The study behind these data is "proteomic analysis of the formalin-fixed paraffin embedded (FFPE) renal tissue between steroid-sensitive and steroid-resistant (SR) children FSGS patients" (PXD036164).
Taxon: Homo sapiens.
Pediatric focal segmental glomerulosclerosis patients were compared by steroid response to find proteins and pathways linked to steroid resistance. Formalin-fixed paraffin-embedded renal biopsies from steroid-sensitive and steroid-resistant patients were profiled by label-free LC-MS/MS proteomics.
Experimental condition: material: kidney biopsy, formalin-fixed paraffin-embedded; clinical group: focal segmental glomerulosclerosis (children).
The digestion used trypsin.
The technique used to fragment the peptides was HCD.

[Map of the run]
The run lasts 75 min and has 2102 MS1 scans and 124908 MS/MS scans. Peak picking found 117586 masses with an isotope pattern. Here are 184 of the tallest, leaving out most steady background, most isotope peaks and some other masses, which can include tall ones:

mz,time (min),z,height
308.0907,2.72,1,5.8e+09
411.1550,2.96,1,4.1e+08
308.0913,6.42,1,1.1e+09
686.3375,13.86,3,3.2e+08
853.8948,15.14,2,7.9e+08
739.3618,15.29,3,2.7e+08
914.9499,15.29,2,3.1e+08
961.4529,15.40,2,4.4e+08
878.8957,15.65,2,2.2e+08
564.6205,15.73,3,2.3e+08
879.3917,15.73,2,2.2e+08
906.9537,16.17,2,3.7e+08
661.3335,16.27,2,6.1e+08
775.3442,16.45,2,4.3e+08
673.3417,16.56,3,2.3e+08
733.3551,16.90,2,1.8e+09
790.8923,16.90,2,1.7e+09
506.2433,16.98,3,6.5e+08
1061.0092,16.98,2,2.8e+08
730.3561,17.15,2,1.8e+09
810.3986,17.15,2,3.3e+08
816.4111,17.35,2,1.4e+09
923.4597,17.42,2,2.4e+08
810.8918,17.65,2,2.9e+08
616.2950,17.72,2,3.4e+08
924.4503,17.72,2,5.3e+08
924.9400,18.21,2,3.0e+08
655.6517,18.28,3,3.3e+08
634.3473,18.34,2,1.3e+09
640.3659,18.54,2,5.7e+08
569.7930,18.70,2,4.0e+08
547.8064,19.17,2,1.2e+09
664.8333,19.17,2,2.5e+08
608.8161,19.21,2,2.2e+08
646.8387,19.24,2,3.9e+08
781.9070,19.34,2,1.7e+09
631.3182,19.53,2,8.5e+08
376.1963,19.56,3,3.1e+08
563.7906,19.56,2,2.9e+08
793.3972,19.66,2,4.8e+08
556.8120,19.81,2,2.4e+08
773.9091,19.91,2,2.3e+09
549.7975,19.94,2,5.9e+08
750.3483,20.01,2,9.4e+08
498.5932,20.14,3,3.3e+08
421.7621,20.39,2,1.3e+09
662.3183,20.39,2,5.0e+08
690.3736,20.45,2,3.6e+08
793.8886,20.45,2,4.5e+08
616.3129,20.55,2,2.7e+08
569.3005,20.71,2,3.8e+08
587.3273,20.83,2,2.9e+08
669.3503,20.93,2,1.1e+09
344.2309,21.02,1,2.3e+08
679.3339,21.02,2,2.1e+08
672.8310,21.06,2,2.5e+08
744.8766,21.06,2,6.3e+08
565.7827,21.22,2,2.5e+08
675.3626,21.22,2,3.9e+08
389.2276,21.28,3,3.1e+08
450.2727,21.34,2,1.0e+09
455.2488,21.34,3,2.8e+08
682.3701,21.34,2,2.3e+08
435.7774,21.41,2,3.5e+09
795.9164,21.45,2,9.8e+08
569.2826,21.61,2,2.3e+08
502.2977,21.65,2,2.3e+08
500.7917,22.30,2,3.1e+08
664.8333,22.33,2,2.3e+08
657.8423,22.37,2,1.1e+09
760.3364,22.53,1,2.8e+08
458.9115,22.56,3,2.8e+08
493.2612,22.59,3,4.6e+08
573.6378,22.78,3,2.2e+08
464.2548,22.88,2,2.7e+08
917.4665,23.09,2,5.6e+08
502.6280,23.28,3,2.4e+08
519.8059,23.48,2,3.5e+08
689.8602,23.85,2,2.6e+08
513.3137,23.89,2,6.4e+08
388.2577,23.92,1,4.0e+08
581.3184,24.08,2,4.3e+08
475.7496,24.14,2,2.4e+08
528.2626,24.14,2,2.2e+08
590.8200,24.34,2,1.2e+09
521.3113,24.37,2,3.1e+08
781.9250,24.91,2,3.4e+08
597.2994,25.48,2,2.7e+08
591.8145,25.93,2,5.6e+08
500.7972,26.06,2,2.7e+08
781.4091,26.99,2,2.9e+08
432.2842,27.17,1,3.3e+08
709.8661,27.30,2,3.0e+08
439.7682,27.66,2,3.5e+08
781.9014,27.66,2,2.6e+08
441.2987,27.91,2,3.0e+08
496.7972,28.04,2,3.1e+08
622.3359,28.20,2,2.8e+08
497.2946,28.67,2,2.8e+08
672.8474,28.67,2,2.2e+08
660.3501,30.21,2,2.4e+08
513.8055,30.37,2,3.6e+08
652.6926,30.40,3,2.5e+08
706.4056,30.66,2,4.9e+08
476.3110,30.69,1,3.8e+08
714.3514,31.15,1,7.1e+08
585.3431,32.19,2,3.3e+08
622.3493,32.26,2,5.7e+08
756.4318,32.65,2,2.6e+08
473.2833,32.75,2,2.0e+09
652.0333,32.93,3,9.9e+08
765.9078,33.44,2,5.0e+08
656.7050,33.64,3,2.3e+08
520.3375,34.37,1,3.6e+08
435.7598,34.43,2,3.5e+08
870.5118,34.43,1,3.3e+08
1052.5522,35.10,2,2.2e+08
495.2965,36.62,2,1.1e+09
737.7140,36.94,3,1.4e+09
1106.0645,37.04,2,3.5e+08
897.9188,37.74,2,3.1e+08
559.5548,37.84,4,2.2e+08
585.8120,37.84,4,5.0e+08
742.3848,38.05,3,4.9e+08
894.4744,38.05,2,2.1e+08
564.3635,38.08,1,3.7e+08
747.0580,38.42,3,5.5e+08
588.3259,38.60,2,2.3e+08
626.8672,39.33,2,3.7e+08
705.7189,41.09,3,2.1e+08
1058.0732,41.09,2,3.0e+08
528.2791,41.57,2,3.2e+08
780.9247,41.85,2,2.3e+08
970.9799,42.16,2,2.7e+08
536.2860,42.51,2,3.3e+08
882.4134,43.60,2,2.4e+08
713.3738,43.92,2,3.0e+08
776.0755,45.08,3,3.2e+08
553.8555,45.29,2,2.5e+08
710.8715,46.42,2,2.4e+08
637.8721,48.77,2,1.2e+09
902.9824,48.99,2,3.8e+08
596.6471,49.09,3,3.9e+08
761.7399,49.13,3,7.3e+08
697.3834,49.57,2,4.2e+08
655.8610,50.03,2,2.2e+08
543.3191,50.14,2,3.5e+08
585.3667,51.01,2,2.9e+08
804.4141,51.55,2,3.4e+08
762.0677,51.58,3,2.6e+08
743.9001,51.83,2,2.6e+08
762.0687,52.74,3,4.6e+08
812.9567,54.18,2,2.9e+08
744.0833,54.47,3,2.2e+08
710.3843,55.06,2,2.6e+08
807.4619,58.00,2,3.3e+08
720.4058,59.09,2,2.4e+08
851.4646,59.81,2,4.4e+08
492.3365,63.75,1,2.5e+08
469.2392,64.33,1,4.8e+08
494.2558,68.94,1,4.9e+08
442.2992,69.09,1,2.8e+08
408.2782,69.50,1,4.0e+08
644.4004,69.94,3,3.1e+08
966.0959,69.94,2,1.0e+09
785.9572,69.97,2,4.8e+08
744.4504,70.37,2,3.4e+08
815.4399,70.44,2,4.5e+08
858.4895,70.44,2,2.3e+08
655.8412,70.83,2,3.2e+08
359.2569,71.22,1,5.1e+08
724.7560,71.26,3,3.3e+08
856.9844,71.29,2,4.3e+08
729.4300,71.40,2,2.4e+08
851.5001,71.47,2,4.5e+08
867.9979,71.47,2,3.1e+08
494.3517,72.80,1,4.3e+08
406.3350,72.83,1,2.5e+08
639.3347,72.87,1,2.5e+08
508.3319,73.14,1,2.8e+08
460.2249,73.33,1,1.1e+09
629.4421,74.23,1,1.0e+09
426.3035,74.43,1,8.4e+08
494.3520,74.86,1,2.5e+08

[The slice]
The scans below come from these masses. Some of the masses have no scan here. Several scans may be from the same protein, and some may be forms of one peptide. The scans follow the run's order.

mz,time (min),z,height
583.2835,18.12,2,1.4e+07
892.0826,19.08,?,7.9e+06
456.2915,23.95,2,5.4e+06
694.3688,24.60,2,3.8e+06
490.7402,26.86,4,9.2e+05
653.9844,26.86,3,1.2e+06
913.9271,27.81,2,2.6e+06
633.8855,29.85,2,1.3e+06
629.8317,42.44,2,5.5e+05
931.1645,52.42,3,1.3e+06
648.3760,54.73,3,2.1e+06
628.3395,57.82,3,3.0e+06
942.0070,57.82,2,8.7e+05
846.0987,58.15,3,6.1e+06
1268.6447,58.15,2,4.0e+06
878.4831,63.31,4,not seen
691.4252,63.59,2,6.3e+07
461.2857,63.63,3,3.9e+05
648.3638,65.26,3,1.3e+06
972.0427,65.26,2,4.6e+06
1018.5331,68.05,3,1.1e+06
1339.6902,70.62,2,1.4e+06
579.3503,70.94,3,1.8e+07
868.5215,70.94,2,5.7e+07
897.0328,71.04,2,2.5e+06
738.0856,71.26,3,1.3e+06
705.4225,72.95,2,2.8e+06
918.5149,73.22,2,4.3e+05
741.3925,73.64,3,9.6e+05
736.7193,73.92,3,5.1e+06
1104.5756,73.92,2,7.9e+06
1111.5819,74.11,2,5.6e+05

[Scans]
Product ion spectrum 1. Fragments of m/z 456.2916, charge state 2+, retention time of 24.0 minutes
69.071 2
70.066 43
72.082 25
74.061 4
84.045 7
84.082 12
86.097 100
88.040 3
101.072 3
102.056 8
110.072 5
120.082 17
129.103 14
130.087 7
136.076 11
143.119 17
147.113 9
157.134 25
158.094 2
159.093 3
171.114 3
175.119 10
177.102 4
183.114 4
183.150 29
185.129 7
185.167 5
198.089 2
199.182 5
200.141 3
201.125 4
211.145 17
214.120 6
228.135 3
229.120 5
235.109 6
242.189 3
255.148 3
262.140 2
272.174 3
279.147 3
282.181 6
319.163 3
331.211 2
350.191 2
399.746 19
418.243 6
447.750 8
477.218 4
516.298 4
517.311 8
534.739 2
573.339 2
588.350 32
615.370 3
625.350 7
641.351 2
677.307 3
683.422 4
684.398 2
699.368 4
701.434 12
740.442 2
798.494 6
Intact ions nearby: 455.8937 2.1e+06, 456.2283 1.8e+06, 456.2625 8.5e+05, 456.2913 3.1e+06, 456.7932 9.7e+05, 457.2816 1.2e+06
Ions assigned:
m/z 70.07: imm P
m/z 72.08: imm V
m/z 86.10: imm L/I
m/z 143.12: internal AV-CO
m/z 157.13: internal IA-CO
m/z 158.09: y1-NH3
m/z 171.11: internal AV
m/z 175.12: y1
m/z 183.15: a2
m/z 185.13: internal IA
m/z 211.15: b2
m/z 282.18: internal PIA
m/z 331.21: y3
m/z 399.75: y8^2
m/z 418.24: y4
m/z 517.31: y5
m/z 588.35: y6
m/z 683.42: y7-H2O
m/z 684.40: y7-NH3
m/z 701.43: y7
m/z 798.49: y8
Best match: IPIAVSGVR
Probability correct: 99%

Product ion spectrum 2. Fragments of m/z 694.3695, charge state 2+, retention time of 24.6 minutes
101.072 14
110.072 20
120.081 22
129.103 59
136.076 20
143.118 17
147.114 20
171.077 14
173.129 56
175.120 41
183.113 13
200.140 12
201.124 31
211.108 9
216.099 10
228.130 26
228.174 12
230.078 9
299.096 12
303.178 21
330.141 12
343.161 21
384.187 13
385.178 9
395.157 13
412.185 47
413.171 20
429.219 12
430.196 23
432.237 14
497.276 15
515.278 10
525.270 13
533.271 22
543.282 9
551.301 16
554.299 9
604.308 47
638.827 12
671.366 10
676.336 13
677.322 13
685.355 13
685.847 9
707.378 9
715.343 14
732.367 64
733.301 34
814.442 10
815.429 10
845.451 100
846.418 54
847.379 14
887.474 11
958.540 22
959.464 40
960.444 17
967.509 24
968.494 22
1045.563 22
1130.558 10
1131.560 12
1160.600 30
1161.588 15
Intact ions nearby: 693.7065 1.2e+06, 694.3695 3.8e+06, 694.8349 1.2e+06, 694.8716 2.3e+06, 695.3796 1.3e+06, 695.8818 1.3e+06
Ions assigned:
m/z 101.07: imm Q
m/z 173.13: internal SI-CO
m/z 175.12: y1
m/z 183.11: internal SI-H2O
m/z 200.14: a2
m/z 201.12: internal SI
m/z 211.11: b2-NH3
m/z 228.13: b2
m/z 230.08: internal ND
m/z 303.18: y2
m/z 343.16: b3
m/z 412.19: b4-H2O
m/z 413.17: b4-NH3
m/z 430.20: b4
m/z 525.27: b5-H2O
m/z 533.27: y4
m/z 543.28: b5
m/z 604.31: y5
m/z 685.36: precursor-H2O^2
m/z 685.85: precursor-NH3^2
m/z 715.34: y6-NH3
m/z 732.37: y6
m/z 845.45: y7
m/z 958.54: y8
m/z 1045.56: y9
m/z 1160.60: y10
Best match: LNDSILQATEQR
Probability correct: 99%

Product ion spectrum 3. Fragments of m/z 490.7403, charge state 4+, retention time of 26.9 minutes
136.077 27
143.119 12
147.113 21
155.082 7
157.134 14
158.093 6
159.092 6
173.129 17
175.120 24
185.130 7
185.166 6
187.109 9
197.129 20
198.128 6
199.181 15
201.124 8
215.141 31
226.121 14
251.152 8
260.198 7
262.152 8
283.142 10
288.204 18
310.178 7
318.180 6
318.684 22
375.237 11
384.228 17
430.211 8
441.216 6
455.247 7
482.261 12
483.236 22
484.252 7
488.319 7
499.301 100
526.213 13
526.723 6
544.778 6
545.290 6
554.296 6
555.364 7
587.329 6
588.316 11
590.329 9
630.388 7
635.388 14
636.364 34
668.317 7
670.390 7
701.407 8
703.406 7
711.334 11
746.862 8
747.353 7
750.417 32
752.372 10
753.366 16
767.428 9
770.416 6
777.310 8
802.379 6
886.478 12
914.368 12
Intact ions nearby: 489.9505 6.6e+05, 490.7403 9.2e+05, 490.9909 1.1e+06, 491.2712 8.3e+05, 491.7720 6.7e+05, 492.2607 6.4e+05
Ions assigned:
m/z 136.08: imm Y
m/z 147.11: y1
m/z 215.14: a2
m/z 310.18: y2
m/z 526.21: y7^2
m/z 711.33: y11^2
m/z 777.31: y5
m/z 914.37: y6
Best match: ELPQASGLLHHC(+57.02)C(+57.02)FYK
Probability correct: 90%

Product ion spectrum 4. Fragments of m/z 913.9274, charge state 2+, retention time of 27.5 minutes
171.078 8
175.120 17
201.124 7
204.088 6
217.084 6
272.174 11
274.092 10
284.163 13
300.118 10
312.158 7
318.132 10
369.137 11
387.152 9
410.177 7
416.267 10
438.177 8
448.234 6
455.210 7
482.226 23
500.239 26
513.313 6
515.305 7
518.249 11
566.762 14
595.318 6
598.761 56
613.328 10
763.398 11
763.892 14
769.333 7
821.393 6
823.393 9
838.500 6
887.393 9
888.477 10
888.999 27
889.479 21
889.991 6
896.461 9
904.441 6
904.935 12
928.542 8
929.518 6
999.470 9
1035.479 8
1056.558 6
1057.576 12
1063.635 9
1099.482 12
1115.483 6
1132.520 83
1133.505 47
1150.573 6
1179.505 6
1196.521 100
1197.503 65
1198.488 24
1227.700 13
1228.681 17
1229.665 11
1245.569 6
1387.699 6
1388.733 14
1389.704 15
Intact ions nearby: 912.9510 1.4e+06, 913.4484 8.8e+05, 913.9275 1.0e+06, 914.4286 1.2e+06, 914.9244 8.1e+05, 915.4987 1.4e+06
Ions assigned:
m/z 175.12: y1
m/z 201.12: b2
m/z 312.16: b3-H2O
m/z 318.13: internal SET
m/z 448.23: y3
m/z 500.24: b5-H2O
m/z 518.25: b5
m/z 566.76: y9-CH4SO^2
m/z 598.76: y9^2
m/z 613.33: b6-H2O
m/z 887.39: y6
m/z 1132.52: y9-CH4SO
m/z 1196.52: y9
Best match: ISETSLPPDM(+15.99)YEC(+57.02)LR
Probability correct: 90%

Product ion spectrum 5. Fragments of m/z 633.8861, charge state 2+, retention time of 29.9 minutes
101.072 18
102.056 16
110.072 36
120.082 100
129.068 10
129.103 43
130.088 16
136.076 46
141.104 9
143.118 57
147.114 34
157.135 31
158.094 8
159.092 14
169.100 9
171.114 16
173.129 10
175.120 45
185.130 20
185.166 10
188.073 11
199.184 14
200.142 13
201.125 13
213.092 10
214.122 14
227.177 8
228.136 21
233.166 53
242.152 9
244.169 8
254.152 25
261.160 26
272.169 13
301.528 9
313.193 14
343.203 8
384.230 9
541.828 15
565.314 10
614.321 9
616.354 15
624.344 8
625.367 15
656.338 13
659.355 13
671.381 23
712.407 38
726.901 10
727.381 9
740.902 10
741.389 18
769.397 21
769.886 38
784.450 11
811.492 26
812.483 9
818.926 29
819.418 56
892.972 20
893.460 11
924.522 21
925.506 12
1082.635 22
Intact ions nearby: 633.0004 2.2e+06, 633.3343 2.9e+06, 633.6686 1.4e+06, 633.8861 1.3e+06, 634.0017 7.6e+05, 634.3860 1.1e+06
Ions assigned:
m/z 110.07: imm H
m/z 157.14: a2
m/z 158.09: y1-NH3
m/z 175.12: y1
m/z 185.13: b2
m/z 242.15: b3
m/z 343.20: b4
m/z 541.83: y10^2
m/z 625.37: y5
m/z 712.41: y6
m/z 811.49: y7
m/z 1082.64: y10
Best match: ALGTLVSHVTLR
Probability correct: 99%

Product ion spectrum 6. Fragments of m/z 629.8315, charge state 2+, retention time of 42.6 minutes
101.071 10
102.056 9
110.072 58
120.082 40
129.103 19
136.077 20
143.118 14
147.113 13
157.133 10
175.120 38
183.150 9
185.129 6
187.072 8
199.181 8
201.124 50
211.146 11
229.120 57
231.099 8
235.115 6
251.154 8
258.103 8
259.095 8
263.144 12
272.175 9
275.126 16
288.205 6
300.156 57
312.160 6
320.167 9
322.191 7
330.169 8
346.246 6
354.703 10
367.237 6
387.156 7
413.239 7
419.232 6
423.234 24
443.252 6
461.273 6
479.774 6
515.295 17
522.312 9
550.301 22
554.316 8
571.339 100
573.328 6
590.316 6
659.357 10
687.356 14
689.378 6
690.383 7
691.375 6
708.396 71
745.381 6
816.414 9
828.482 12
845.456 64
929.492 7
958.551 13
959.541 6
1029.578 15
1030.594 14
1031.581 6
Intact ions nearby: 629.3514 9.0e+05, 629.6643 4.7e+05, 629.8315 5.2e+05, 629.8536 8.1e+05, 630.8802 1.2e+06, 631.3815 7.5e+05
Ions assigned:
m/z 101.07: imm Q
m/z 102.06: a1
m/z 175.12: y1
m/z 231.10: b2
m/z 272.18: y2
m/z 312.16: b3-H2O
m/z 330.17: b3
m/z 443.25: b4
m/z 745.38: y6
m/z 816.41: y7
m/z 929.49: y8
Best match: (+27.99)-TTVLAMDQVPR
Probability correct: 35%

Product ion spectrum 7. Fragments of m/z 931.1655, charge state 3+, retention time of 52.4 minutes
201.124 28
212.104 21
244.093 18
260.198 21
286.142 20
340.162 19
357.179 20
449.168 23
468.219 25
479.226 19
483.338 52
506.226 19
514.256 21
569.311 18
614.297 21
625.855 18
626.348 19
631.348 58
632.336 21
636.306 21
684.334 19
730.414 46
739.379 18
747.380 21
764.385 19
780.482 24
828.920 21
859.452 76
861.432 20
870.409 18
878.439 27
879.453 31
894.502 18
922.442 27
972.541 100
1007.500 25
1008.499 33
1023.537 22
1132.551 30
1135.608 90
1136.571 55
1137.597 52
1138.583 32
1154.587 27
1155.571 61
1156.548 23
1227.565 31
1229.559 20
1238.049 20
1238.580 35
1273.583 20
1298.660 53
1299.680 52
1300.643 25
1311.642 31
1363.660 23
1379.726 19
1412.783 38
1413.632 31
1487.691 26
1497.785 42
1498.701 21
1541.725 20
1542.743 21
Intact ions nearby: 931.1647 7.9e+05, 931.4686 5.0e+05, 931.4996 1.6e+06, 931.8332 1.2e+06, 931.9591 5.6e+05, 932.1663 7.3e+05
Ions assigned:
m/z 357.18: internal ENL
m/z 483.34: b4
m/z 569.31: b10^2
m/z 625.86: b11^2
m/z 631.35: y5
m/z 730.41: y6
m/z 780.48: b7
m/z 828.92: b14^2
m/z 859.45: y7
m/z 972.54: y8
m/z 1135.61: y9
m/z 1298.66: y10
m/z 1379.73: b12
m/z 1541.73: y12
Best match: LK(+14.02)NIPTVNENLENYYLEVNQLEK
Probability correct: 75%
Runners-up: LKNIPTVNE(+14.02)NLENYYLEVNQLEK - 5%

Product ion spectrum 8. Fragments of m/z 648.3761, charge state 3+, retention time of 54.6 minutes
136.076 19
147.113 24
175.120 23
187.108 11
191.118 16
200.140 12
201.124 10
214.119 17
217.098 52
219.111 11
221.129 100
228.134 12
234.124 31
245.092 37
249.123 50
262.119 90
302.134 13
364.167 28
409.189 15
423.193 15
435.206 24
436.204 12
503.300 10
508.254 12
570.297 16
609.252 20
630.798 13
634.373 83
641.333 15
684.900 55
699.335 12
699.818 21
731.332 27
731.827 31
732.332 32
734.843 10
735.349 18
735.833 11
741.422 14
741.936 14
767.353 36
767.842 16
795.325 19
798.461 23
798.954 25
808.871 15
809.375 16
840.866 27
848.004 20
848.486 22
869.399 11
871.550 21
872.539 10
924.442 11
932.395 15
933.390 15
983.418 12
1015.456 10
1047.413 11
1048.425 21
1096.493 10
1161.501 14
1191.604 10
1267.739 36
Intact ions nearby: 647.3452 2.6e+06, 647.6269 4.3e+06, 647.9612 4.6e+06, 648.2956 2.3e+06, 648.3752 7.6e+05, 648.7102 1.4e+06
Ions assigned: nothing assigned
Best match: unassigned

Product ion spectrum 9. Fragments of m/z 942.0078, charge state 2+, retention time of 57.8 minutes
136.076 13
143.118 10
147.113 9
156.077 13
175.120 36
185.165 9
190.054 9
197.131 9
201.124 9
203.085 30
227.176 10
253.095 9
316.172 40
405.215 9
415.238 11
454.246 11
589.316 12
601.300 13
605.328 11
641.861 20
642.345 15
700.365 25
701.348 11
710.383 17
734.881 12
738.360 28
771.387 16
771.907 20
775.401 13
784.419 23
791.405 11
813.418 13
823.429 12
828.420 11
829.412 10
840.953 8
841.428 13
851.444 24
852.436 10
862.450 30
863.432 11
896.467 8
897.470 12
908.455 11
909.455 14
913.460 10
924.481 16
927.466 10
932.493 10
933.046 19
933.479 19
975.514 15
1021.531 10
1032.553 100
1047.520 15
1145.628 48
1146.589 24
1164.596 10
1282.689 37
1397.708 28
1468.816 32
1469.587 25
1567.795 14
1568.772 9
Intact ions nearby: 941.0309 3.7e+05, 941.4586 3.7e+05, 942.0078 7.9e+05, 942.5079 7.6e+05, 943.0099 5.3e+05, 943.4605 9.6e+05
Ions assigned:
m/z 175.12: y1
m/z 201.12: internal LS
m/z 203.09: b2
m/z 253.10: internal DH
m/z 316.17: b3
m/z 415.24: b4
m/z 601.30: b6
m/z 641.86: y11^2
m/z 734.88: y13^2
m/z 738.36: b7
m/z 775.40: y6
m/z 784.42: y14^2
m/z 840.95: y15^2
m/z 851.44: b8
m/z 862.45: y7
m/z 908.46: b9
m/z 933.48: precursor-NH3^2
m/z 975.51: y8
m/z 1021.53: b10
m/z 1032.55: y9
m/z 1145.63: y10
m/z 1282.69: y11
m/z 1397.71: y12
m/z 1567.80: y14
Best match: MAIVADHLGLSWTELAR
Probability correct: 99%

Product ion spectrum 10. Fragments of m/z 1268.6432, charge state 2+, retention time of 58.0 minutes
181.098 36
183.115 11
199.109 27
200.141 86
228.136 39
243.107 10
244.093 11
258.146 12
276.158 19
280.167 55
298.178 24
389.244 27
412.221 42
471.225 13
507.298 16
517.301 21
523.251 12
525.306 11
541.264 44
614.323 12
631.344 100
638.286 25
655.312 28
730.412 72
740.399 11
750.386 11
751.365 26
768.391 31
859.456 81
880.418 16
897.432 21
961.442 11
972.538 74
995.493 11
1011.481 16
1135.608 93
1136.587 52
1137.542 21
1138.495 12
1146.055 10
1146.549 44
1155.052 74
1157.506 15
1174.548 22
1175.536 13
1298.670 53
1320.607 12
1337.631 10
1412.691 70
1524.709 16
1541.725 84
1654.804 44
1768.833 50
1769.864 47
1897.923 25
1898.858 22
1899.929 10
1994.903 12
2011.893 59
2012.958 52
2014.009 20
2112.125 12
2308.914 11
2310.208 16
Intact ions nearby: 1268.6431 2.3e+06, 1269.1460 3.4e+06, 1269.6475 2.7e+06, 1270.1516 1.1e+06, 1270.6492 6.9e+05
Ions assigned:
m/z 181.10: internal PT-H2O
m/z 199.11: internal PT
m/z 200.14: a2
m/z 228.14: b2
m/z 244.09: internal NE
m/z 258.15: y2-H2O
m/z 276.16: y2
m/z 280.17: internal PTV-H2O
m/z 298.18: internal PTV
m/z 389.24: y3
m/z 412.22: internal PTVN
m/z 471.23: internal NENL
m/z 507.30: b5-H2O
m/z 517.30: y4
m/z 525.31: b5
m/z 541.26: internal PTVNE
m/z 614.32: y5-NH3
m/z 631.34: y5
m/z 655.31: internal PTVNEN
m/z 730.41: y6
m/z 740.40: a7
m/z 750.39: b7-H2O
m/z 751.37: b7-NH3
m/z 768.39: b7
m/z 859.46: y7
m/z 972.54: y8
m/z 1135.61: y9
m/z 1146.55: y19-NH3^2
m/z 1298.67: y10
m/z 1897.92: y15
Best match: NIPTVNENLENYYLEVNQLEK
Probability correct: 98%

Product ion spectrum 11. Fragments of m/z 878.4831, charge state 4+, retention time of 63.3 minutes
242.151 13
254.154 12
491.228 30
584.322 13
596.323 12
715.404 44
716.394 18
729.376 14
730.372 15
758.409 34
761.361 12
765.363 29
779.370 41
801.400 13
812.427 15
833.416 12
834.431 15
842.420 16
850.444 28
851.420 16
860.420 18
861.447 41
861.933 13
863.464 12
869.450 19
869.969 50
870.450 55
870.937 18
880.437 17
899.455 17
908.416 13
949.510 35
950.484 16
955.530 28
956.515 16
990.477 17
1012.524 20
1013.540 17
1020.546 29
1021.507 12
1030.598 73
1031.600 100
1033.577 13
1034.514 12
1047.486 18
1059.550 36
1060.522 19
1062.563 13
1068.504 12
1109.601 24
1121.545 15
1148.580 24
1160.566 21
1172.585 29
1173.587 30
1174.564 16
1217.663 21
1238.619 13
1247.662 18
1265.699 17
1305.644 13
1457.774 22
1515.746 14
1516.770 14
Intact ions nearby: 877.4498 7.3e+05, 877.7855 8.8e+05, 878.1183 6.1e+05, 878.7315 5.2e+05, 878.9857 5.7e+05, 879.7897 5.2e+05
Ions assigned:
m/z 715.40: y7
m/z 842.42: b7
m/z 949.51: y9
m/z 955.53: b8
m/z 1012.52: b9
m/z 1020.55: y10
m/z 1109.60: b10
m/z 1148.58: y11
m/z 1238.62: b11
m/z 1247.66: y12
m/z 1457.77: y14
Best match: IK(+14.02)QESNQIGPEGGILSSTTVPLVQASFPEGALTK
Probability correct: 25%
Runners-up: IKQE(+14.02)SNQIGPEGGILSSTTVPLVQASFPEGALTK - 10%

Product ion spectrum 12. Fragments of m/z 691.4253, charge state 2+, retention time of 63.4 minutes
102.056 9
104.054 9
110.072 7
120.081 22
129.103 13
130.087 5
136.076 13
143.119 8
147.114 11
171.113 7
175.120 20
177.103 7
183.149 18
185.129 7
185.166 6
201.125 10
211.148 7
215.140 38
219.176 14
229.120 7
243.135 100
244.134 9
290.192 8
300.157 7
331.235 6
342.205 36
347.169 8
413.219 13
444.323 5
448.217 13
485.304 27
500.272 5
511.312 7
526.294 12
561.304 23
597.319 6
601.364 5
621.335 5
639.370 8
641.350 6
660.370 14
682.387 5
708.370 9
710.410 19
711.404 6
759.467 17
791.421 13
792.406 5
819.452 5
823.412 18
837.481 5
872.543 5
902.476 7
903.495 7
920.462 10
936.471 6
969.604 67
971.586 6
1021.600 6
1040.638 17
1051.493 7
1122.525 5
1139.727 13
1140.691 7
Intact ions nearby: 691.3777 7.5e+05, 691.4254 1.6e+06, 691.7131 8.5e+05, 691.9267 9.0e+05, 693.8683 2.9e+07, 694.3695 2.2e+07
Ions assigned:
m/z 102.06: imm E
m/z 129.10: y1-H2O
m/z 130.09: y1-NH3
m/z 143.12: internal VA-CO
m/z 147.11: y1
m/z 171.11: internal VA
m/z 185.13: internal IA
m/z 201.13: internal IS
m/z 215.14: a2
m/z 229.12: internal EV
m/z 243.14: b2
m/z 300.16: internal EVA
m/z 331.24: y3
m/z 342.21: b3
m/z 444.32: y4
m/z 485.30: y9^2
m/z 639.37: internal PISDII
m/z 710.41: b7
m/z 759.47: y7
m/z 872.54: y8
m/z 969.60: y9
m/z 1040.64: y10
Best match: LEVAPISDIIAIK
Probability correct: 99%

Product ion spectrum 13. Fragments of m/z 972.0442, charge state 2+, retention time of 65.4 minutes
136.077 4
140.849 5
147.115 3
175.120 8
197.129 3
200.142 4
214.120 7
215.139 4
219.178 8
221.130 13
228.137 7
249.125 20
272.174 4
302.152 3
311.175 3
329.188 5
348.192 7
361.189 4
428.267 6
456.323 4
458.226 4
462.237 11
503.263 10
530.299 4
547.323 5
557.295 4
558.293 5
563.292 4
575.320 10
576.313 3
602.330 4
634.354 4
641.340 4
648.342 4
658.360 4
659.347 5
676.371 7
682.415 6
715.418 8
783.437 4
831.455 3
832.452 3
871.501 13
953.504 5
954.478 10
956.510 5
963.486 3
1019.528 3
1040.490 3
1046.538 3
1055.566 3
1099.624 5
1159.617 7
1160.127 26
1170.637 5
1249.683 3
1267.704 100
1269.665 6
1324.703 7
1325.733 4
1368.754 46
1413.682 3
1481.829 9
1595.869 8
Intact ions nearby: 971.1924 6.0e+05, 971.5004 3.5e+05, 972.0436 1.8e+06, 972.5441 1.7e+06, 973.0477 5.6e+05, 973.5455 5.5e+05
Ions assigned:
m/z 175.12: y1
m/z 197.13: internal IT-H2O
m/z 200.14: internal NI-CO
m/z 214.12: internal VN
m/z 215.14: internal IT
m/z 221.13: a2
m/z 228.14: internal NI
m/z 249.13: b2
m/z 348.19: b3
m/z 361.19: internal FVN
m/z 462.24: b4
m/z 503.26: y4
m/z 547.32: a5
m/z 558.29: b5-NH3
m/z 575.32: b5
m/z 602.33: y5
m/z 634.35: y12^2
m/z 658.36: b6-H2O
m/z 659.35: b6-NH3
m/z 676.37: b6
m/z 715.42: y6
m/z 871.50: y8
m/z 1099.62: y10
m/z 1170.64: y11
m/z 1249.68: y12-H2O
m/z 1267.70: y12
m/z 1324.70: b13-NH3
m/z 1368.75: y13
m/z 1481.83: y14
m/z 1595.87: y15
Best match: TFVNITPAEVGVLVGK(+27.99)DR
Probability correct: 90%

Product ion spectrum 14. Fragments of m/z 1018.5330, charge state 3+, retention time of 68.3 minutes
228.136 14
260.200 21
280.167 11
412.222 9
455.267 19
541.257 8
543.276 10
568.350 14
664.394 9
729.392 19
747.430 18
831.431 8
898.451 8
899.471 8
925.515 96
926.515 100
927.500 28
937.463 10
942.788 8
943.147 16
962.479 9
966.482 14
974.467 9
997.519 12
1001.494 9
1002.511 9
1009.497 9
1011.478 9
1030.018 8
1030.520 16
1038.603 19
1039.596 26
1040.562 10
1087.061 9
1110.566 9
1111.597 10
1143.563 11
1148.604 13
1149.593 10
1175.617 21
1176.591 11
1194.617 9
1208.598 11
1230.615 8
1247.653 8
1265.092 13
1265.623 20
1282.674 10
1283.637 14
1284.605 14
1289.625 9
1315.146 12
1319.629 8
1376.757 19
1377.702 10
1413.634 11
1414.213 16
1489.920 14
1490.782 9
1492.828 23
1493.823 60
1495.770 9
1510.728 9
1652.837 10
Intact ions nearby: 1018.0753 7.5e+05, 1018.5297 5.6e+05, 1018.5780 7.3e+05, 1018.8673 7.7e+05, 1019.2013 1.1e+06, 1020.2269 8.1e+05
Ions assigned:
m/z 228.14: b2
m/z 260.20: y2
m/z 664.39: y5
m/z 899.47: y14-H2O^2
m/z 1030.02: y16^2
m/z 1030.52: y16^2 isotope
m/z 1376.76: y11
Best match: NIPTVNENLENYYLEVNQLEK(+14.02)FDIK
Probability correct: 20%
Runners-up: NIPTVNENLENYYLE(+14.02)VNQLEKFDIK - 5%; NIPTVNENLENYYLEVNQLE(+14.02)KFDIK - 5%; NIPTVNENLENYYLEVNQLEKFD(+14.02)IK - 5%

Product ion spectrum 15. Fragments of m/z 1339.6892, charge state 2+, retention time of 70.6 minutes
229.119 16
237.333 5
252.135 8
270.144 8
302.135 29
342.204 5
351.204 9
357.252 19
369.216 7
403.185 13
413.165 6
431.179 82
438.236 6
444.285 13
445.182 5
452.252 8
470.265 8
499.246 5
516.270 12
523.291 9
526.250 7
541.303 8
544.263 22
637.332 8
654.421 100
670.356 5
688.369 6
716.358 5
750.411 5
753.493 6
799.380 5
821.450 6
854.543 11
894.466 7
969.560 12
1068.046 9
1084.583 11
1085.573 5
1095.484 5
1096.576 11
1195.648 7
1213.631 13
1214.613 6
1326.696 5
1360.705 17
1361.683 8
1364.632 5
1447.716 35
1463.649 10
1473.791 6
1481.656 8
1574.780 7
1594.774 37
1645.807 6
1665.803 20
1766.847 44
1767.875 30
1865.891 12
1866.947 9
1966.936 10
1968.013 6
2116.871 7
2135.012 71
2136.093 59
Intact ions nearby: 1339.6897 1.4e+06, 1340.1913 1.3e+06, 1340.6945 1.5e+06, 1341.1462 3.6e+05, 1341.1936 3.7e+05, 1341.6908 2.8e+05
Ions assigned:
m/z 229.12: internal VE
m/z 252.14: internal PAT-H2O
m/z 270.14: internal PAT
m/z 302.14: b3
m/z 342.20: internal VEI
m/z 357.25: y3
m/z 369.22: internal PATV
m/z 403.19: a4
m/z 413.17: b4-H2O
m/z 431.18: b4
m/z 444.29: y4
m/z 470.27: internal PATVT
m/z 516.27: a5
m/z 526.25: b5-H2O
m/z 541.30: internal PATVTA
m/z 544.26: b5
m/z 654.42: y6
m/z 753.49: y7
m/z 854.54: y8
m/z 894.47: b9-H2O
m/z 969.56: y9
m/z 1068.05: y20^2
m/z 1084.58: y10
m/z 1213.63: y11
m/z 1360.71: y12
m/z 1447.72: y13
m/z 1594.77: b15
Best match: SDVEIPATVTAFSFEDDTVPLSPLK
Probability correct: 99%

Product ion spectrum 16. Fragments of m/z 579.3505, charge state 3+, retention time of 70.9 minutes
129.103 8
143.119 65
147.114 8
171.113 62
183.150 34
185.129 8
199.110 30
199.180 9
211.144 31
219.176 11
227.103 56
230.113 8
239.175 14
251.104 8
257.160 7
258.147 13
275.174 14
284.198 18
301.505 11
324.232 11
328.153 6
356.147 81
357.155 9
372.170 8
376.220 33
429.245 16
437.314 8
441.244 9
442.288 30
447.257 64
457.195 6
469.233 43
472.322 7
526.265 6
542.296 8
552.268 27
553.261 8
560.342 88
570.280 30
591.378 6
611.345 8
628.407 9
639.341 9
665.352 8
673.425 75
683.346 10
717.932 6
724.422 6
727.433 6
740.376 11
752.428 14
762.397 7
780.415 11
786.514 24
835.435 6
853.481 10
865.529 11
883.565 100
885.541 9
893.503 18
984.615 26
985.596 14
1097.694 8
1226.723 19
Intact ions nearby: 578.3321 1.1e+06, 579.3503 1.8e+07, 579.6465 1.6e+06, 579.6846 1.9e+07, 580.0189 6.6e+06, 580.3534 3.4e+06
Ions assigned:
m/z 129.10: y1-H2O
m/z 143.12: a2
m/z 147.11: y1
m/z 171.11: b2
m/z 183.15: internal LP-CO
m/z 185.13: internal LA
m/z 199.11: internal TP
m/z 211.14: internal LP
m/z 227.10: internal PE
m/z 230.11: internal TQ
m/z 257.16: y2-H2O
m/z 258.15: y2-NH3
m/z 275.17: y2
m/z 284.20: b3
m/z 324.23: internal LLP
m/z 356.15: internal PEE
m/z 376.22: y3
m/z 429.25: y4-H2O
m/z 437.31: internal PLIL
m/z 442.29: y8^2
m/z 447.26: y4
m/z 469.23: internal LPEE
m/z 560.34: y5
m/z 570.28: internal PEELT
m/z 611.35: a6
m/z 639.34: b6
m/z 673.43: y6
m/z 724.42: a7
m/z 752.43: b7
m/z 786.51: y7
m/z 853.48: b8
m/z 883.57: y8
m/z 984.62: y9
m/z 1097.69: y10
m/z 1226.72: y11
Best match: GLLPEELTPLILATQK
Probability correct: 99%

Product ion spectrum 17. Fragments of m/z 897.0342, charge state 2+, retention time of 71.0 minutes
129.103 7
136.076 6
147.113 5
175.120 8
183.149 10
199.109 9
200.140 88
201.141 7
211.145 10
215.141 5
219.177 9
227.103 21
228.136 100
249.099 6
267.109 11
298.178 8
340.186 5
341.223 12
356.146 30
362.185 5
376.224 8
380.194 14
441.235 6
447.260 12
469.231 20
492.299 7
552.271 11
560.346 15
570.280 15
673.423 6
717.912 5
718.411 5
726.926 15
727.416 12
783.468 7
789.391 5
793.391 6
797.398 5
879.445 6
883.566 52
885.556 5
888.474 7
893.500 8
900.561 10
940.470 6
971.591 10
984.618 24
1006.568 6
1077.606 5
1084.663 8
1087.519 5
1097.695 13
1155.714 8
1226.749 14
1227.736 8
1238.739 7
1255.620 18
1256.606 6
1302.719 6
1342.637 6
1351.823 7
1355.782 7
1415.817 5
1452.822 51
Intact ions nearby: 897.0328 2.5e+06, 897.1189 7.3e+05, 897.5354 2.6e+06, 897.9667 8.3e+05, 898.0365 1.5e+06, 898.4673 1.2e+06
Relative to scan 16, this peptide measures about 57.02 Da heavier. The peaks in common include that scan's y3, y4, y5, y6, y8, y9, y10 and y11. Shifted by that mass: that scan's b2 to 228.14, b3 to 341.22.
Ions assigned:
m/z 129.10: y1-H2O
m/z 147.11: y1
m/z 183.15: internal LP-CO
m/z 199.11: internal TP
m/z 200.14: a2
m/z 211.15: internal LP
m/z 215.14: internal LT
m/z 227.10: internal PE
m/z 228.14: b2
m/z 341.22: b3
m/z 356.15: internal PEE
m/z 376.22: y3
m/z 441.24: internal ELTP
m/z 447.26: y4
m/z 469.23: internal LPEE
m/z 560.35: y5
m/z 570.28: internal PEELT
m/z 673.42: y6
m/z 717.91: y13-H2O^2
m/z 718.41: y13-NH3^2
m/z 726.93: y13^2
m/z 783.47: y14^2
m/z 883.57: y8
m/z 984.62: y9
m/z 1097.70: y10
m/z 1226.75: y11
m/z 1355.78: y12
m/z 1452.82: y13
Best match: (+57.02)-GLLPEELTPLILATQK
Probability correct: 65%

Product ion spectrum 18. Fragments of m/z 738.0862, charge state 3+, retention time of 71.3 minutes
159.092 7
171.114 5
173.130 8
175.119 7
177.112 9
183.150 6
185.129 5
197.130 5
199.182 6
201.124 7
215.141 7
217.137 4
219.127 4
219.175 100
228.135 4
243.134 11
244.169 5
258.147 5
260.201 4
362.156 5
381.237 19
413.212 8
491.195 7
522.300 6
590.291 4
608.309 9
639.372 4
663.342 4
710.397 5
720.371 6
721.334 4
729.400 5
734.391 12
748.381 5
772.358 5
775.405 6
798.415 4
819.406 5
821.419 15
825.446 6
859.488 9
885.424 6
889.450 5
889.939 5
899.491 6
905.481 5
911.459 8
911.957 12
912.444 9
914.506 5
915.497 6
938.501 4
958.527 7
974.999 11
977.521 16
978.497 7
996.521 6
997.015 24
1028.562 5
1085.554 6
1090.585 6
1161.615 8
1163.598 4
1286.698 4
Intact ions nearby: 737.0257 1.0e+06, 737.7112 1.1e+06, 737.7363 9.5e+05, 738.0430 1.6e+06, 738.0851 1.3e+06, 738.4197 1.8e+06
Relative to scan 12, this peptide measures about 830.40 Da heavier. Shared peaks include that scan's b2 and b7. Shifted by that mass: that scan's y1 to 977.52 (y8 here), y3 to 1161.62 (y10 here).
Ions assigned:
m/z 175.12: y1
m/z 215.14: a2
m/z 243.13: b2
m/z 522.30: y4
m/z 710.40: b7
m/z 734.39: y6
m/z 821.42: y7
m/z 825.45: b8
m/z 938.50: b9
m/z 977.52: y8
m/z 1090.59: y9
m/z 1161.62: y10
Best match: LEVAPISDIIAIK(+27.99)SPDTFVR
Probability correct: 90%

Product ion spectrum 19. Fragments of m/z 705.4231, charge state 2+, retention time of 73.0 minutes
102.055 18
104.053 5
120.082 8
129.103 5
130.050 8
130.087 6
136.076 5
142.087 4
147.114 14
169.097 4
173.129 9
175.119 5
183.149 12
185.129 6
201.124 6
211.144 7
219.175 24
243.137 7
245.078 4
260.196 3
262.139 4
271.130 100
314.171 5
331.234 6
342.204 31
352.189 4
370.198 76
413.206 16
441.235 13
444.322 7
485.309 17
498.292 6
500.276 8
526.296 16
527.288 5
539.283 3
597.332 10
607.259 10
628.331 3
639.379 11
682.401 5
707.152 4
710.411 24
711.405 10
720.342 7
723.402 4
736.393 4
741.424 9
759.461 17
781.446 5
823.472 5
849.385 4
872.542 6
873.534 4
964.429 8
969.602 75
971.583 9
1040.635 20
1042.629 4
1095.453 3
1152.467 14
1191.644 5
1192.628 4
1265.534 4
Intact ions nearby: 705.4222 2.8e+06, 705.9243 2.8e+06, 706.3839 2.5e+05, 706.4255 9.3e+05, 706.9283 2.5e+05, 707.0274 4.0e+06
Against scan 12, this peptide measures about 28.00 Da heavier. Shared peaks include scan 12's y1, y3, y4, y7, y8, y9, y9^2 and y10. Shifted by that mass: scan 12's b2 to 271.13, b3 to 370.20.
Ions assigned:
m/z 102.06: imm E
m/z 129.10: y1-H2O
m/z 130.09: y1-NH3
m/z 142.09: b1
m/z 147.11: y1
m/z 169.10: internal AP
m/z 173.13: internal IS-CO
m/z 183.15: internal PI-CO
m/z 185.13: internal IA
m/z 201.12: internal IS
m/z 211.14: internal PI
m/z 243.14: a2
m/z 260.20: y2
m/z 271.13: b2
m/z 331.23: y3
m/z 342.20: a3
m/z 352.19: b3-H2O
m/z 370.20: b3
m/z 413.21: internal PISD
m/z 441.24: b4
m/z 444.32: y4
m/z 485.31: y9^2
m/z 759.46: y7
m/z 872.54: y8
m/z 969.60: y9
m/z 1040.64: y10
Best match: (+27.99)-LEVAPISDIIAIK
Probability correct: 85%

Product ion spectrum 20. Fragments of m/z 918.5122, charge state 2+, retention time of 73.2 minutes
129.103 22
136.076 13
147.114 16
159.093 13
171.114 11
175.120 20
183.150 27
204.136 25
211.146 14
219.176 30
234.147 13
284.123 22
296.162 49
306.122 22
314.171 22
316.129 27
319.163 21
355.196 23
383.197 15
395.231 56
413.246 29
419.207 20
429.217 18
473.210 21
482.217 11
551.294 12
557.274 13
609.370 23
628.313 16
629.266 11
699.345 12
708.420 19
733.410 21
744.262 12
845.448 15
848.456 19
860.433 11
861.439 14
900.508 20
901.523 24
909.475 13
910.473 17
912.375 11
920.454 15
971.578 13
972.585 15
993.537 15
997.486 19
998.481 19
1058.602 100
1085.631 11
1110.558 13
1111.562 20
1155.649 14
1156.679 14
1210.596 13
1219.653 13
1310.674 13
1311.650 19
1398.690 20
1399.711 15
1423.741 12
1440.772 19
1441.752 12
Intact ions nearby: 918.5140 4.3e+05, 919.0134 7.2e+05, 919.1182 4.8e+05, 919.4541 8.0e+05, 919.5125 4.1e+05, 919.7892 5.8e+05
Ions assigned:
m/z 129.10: y1-H2O
m/z 147.11: y1
m/z 159.09: imm W
m/z 204.14: y2
m/z 296.16: b3-H2O
m/z 314.17: b3
m/z 395.23: b4-H2O
m/z 413.25: b4
m/z 609.37: b6-H2O
m/z 708.42: b7-H2O
m/z 845.45: b15^2
m/z 860.43: y7
m/z 997.49: y8
m/z 998.48: y8 isotope
m/z 1110.56: y9
m/z 1219.65: b11
m/z 1310.67: y11
m/z 1423.74: y12
Best match: (+27.99)-VVSVLTVLHQDWLNGK
Probability correct: 90%

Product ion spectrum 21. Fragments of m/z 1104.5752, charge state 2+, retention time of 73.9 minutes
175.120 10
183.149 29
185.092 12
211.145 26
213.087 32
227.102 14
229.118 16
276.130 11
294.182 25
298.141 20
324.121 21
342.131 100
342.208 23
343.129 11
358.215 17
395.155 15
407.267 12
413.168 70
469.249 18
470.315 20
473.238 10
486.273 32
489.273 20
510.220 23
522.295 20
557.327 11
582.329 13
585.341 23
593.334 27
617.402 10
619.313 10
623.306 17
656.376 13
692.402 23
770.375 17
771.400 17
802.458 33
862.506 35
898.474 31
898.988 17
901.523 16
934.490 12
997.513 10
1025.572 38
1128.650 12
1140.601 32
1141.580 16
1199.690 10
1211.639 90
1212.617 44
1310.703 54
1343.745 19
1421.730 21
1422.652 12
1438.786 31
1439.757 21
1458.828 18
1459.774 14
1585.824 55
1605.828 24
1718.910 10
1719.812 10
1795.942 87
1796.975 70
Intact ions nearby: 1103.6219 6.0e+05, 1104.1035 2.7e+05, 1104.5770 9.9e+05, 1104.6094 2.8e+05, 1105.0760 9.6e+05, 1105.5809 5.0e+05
Ions assigned:
m/z 183.15: internal PI-CO
m/z 185.09: a2
m/z 211.15: internal PI
m/z 213.09: b2
m/z 227.10: internal PE
m/z 294.18: y2
m/z 298.14: internal PEA
m/z 324.12: b3-H2O
m/z 342.13: b3
m/z 358.22: internal PIF
m/z 395.16: b4-H2O
m/z 407.27: y3
m/z 413.17: b4
m/z 486.27: internal PIFQ
m/z 510.22: b5
m/z 522.30: y4
m/z 585.34: internal PIFQV
m/z 593.33: y5
m/z 623.31: b6
m/z 656.38: internal PIFQVA
m/z 692.40: y6
m/z 770.38: b7
m/z 862.51: y8
m/z 997.51: b9
m/z 1025.57: y9
m/z 1140.60: y10
m/z 1211.64: y11
m/z 1310.70: y12
m/z 1421.73: y13-NH3
m/z 1585.82: y14
Best match: DPEAPIFQVADYGIVADLFK
Probability correct: 99%
Likely co-fragmented peptide: DILFLFDGSANLVGQFPVVR/2 at m/z 1104.10, with y1 175.12, b2 229.12, b4 489.27, y7 802.46, y8 901.52, y10 1128.65, y11 1199.69, y13 1343.75

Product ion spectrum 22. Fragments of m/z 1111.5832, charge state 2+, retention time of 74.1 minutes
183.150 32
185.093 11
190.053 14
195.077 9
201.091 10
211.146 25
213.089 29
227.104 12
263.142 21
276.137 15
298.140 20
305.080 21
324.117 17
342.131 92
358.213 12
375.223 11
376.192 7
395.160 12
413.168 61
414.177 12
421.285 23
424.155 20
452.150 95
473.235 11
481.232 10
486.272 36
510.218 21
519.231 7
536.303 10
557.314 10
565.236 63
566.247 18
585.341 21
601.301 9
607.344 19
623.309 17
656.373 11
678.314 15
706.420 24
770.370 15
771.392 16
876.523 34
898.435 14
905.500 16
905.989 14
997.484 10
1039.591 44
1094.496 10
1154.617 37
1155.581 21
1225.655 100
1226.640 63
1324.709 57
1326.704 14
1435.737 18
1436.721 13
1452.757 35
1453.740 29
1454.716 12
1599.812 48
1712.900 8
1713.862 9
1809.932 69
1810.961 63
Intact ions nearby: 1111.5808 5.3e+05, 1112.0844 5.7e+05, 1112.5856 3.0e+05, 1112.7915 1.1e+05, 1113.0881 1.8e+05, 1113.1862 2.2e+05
Ions assigned: nothing assigned
Best match: unknown

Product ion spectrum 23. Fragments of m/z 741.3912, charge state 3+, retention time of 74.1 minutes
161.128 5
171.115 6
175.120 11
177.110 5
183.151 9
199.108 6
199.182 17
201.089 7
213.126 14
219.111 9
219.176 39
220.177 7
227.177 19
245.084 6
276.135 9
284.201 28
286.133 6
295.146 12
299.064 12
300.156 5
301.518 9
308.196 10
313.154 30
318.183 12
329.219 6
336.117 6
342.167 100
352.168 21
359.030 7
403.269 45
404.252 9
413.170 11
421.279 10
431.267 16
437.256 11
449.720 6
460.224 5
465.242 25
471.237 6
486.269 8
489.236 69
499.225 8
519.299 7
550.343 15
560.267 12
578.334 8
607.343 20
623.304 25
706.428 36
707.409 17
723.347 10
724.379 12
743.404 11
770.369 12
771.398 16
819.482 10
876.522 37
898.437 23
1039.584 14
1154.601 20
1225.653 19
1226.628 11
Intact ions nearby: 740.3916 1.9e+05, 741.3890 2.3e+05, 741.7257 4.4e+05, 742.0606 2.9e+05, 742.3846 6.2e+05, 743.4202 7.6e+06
Ions assigned: nothing assigned
Best match: unassigned

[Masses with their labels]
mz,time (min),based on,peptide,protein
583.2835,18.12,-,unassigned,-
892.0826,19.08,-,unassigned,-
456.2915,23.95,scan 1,IPIAVSGVR,GCN1
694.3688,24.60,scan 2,LNDSILQATEQR,DSP
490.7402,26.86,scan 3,ELPQASGLLHHC(+57.02)C(+57.02)FYK,AOC3
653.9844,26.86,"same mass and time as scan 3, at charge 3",ELPQASGLLHHC(+57.02)C(+57.02)FYK,AOC3
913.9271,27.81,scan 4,ISETSLPPDM(+15.99)YEC(+57.02)LR,LUM
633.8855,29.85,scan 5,ALGTLVSHVTLR,GCN1
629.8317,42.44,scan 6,(+27.99)-TTVLAMDQVPR (only a guess),"NNT, if the peptide is right"
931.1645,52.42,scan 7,LK(+14.02)NIPTVNENLENYYLEVNQLEK (uncertain),"LUM, if the peptide is right"
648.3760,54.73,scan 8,unassigned,-
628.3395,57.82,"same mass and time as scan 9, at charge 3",MAIVADHLGLSWTELAR,ANK3
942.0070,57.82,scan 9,MAIVADHLGLSWTELAR,ANK3
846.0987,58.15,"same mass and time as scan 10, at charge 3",NIPTVNENLENYYLEVNQLEK,LUM
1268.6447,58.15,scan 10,NIPTVNENLENYYLEVNQLEK,LUM
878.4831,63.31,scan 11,IK(+14.02)QESNQIGPEGGILSSTTVPLVQASFPEGALTK (only a guess),"ANK3, if the peptide is right"
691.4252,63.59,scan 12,LEVAPISDIIAIK,ETFA
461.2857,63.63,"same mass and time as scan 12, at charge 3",LEVAPISDIIAIK,ETFA
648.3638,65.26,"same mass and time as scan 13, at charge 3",TFVNITPAEVGVLVGK(+27.99)DR,PFN1
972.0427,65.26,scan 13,TFVNITPAEVGVLVGK(+27.99)DR,PFN1
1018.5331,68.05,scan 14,NIPTVNENLENYYLEVNQLEK(+14.02)FDIK (only a guess),"LUM, if the peptide is right"
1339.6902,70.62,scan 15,SDVEIPATVTAFSFEDDTVPLSPLK,ADD3
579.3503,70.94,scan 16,GLLPEELTPLILATQK,ETFA
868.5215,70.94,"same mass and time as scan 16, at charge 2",GLLPEELTPLILATQK,ETFA
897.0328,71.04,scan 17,(+57.02)-GLLPEELTPLILATQK (uncertain),"ETFA, if the peptide is right"
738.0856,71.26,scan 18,LEVAPISDIIAIK(+27.99)SPDTFVR,ETFA
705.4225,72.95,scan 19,(+27.99)-LEVAPISDIIAIK,ETFA
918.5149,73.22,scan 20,(+27.99)-VVSVLTVLHQDWLNGK,Immunoglobulin gamma-1 heavy chain (P0DOX5) (or a close relative)
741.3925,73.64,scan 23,unassigned,-
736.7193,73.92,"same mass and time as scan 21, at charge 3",DPEAPIFQVADYGIVADLFK,ETFA
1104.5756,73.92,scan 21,DPEAPIFQVADYGIVADLFK,ETFA
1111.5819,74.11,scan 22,unassigned,-

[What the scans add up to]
- Scans 1 and 5: 2 peptides of Stalled ribosome sensor GCN1 (GCN1, Q92616). These scans cover residues 915-926 and 2522-2530 of its 2671 residues.
- Scans 4 and 10: 2 peptides of Lumican (LUM, P51884). These scans cover residues 268-288 and 316-330 of its 338 residues. Scans 7 and 14 may belong here too.
- Scans 12, 16, 18, 19 and 21: 4 peptides of Electron transfer flavoprotein subunit alpha, mitochondrial (ETFA, P13804). These scans cover residues 86-101, 127-146 and 302-321 of its 333 residues. Scan 17 may belong here too.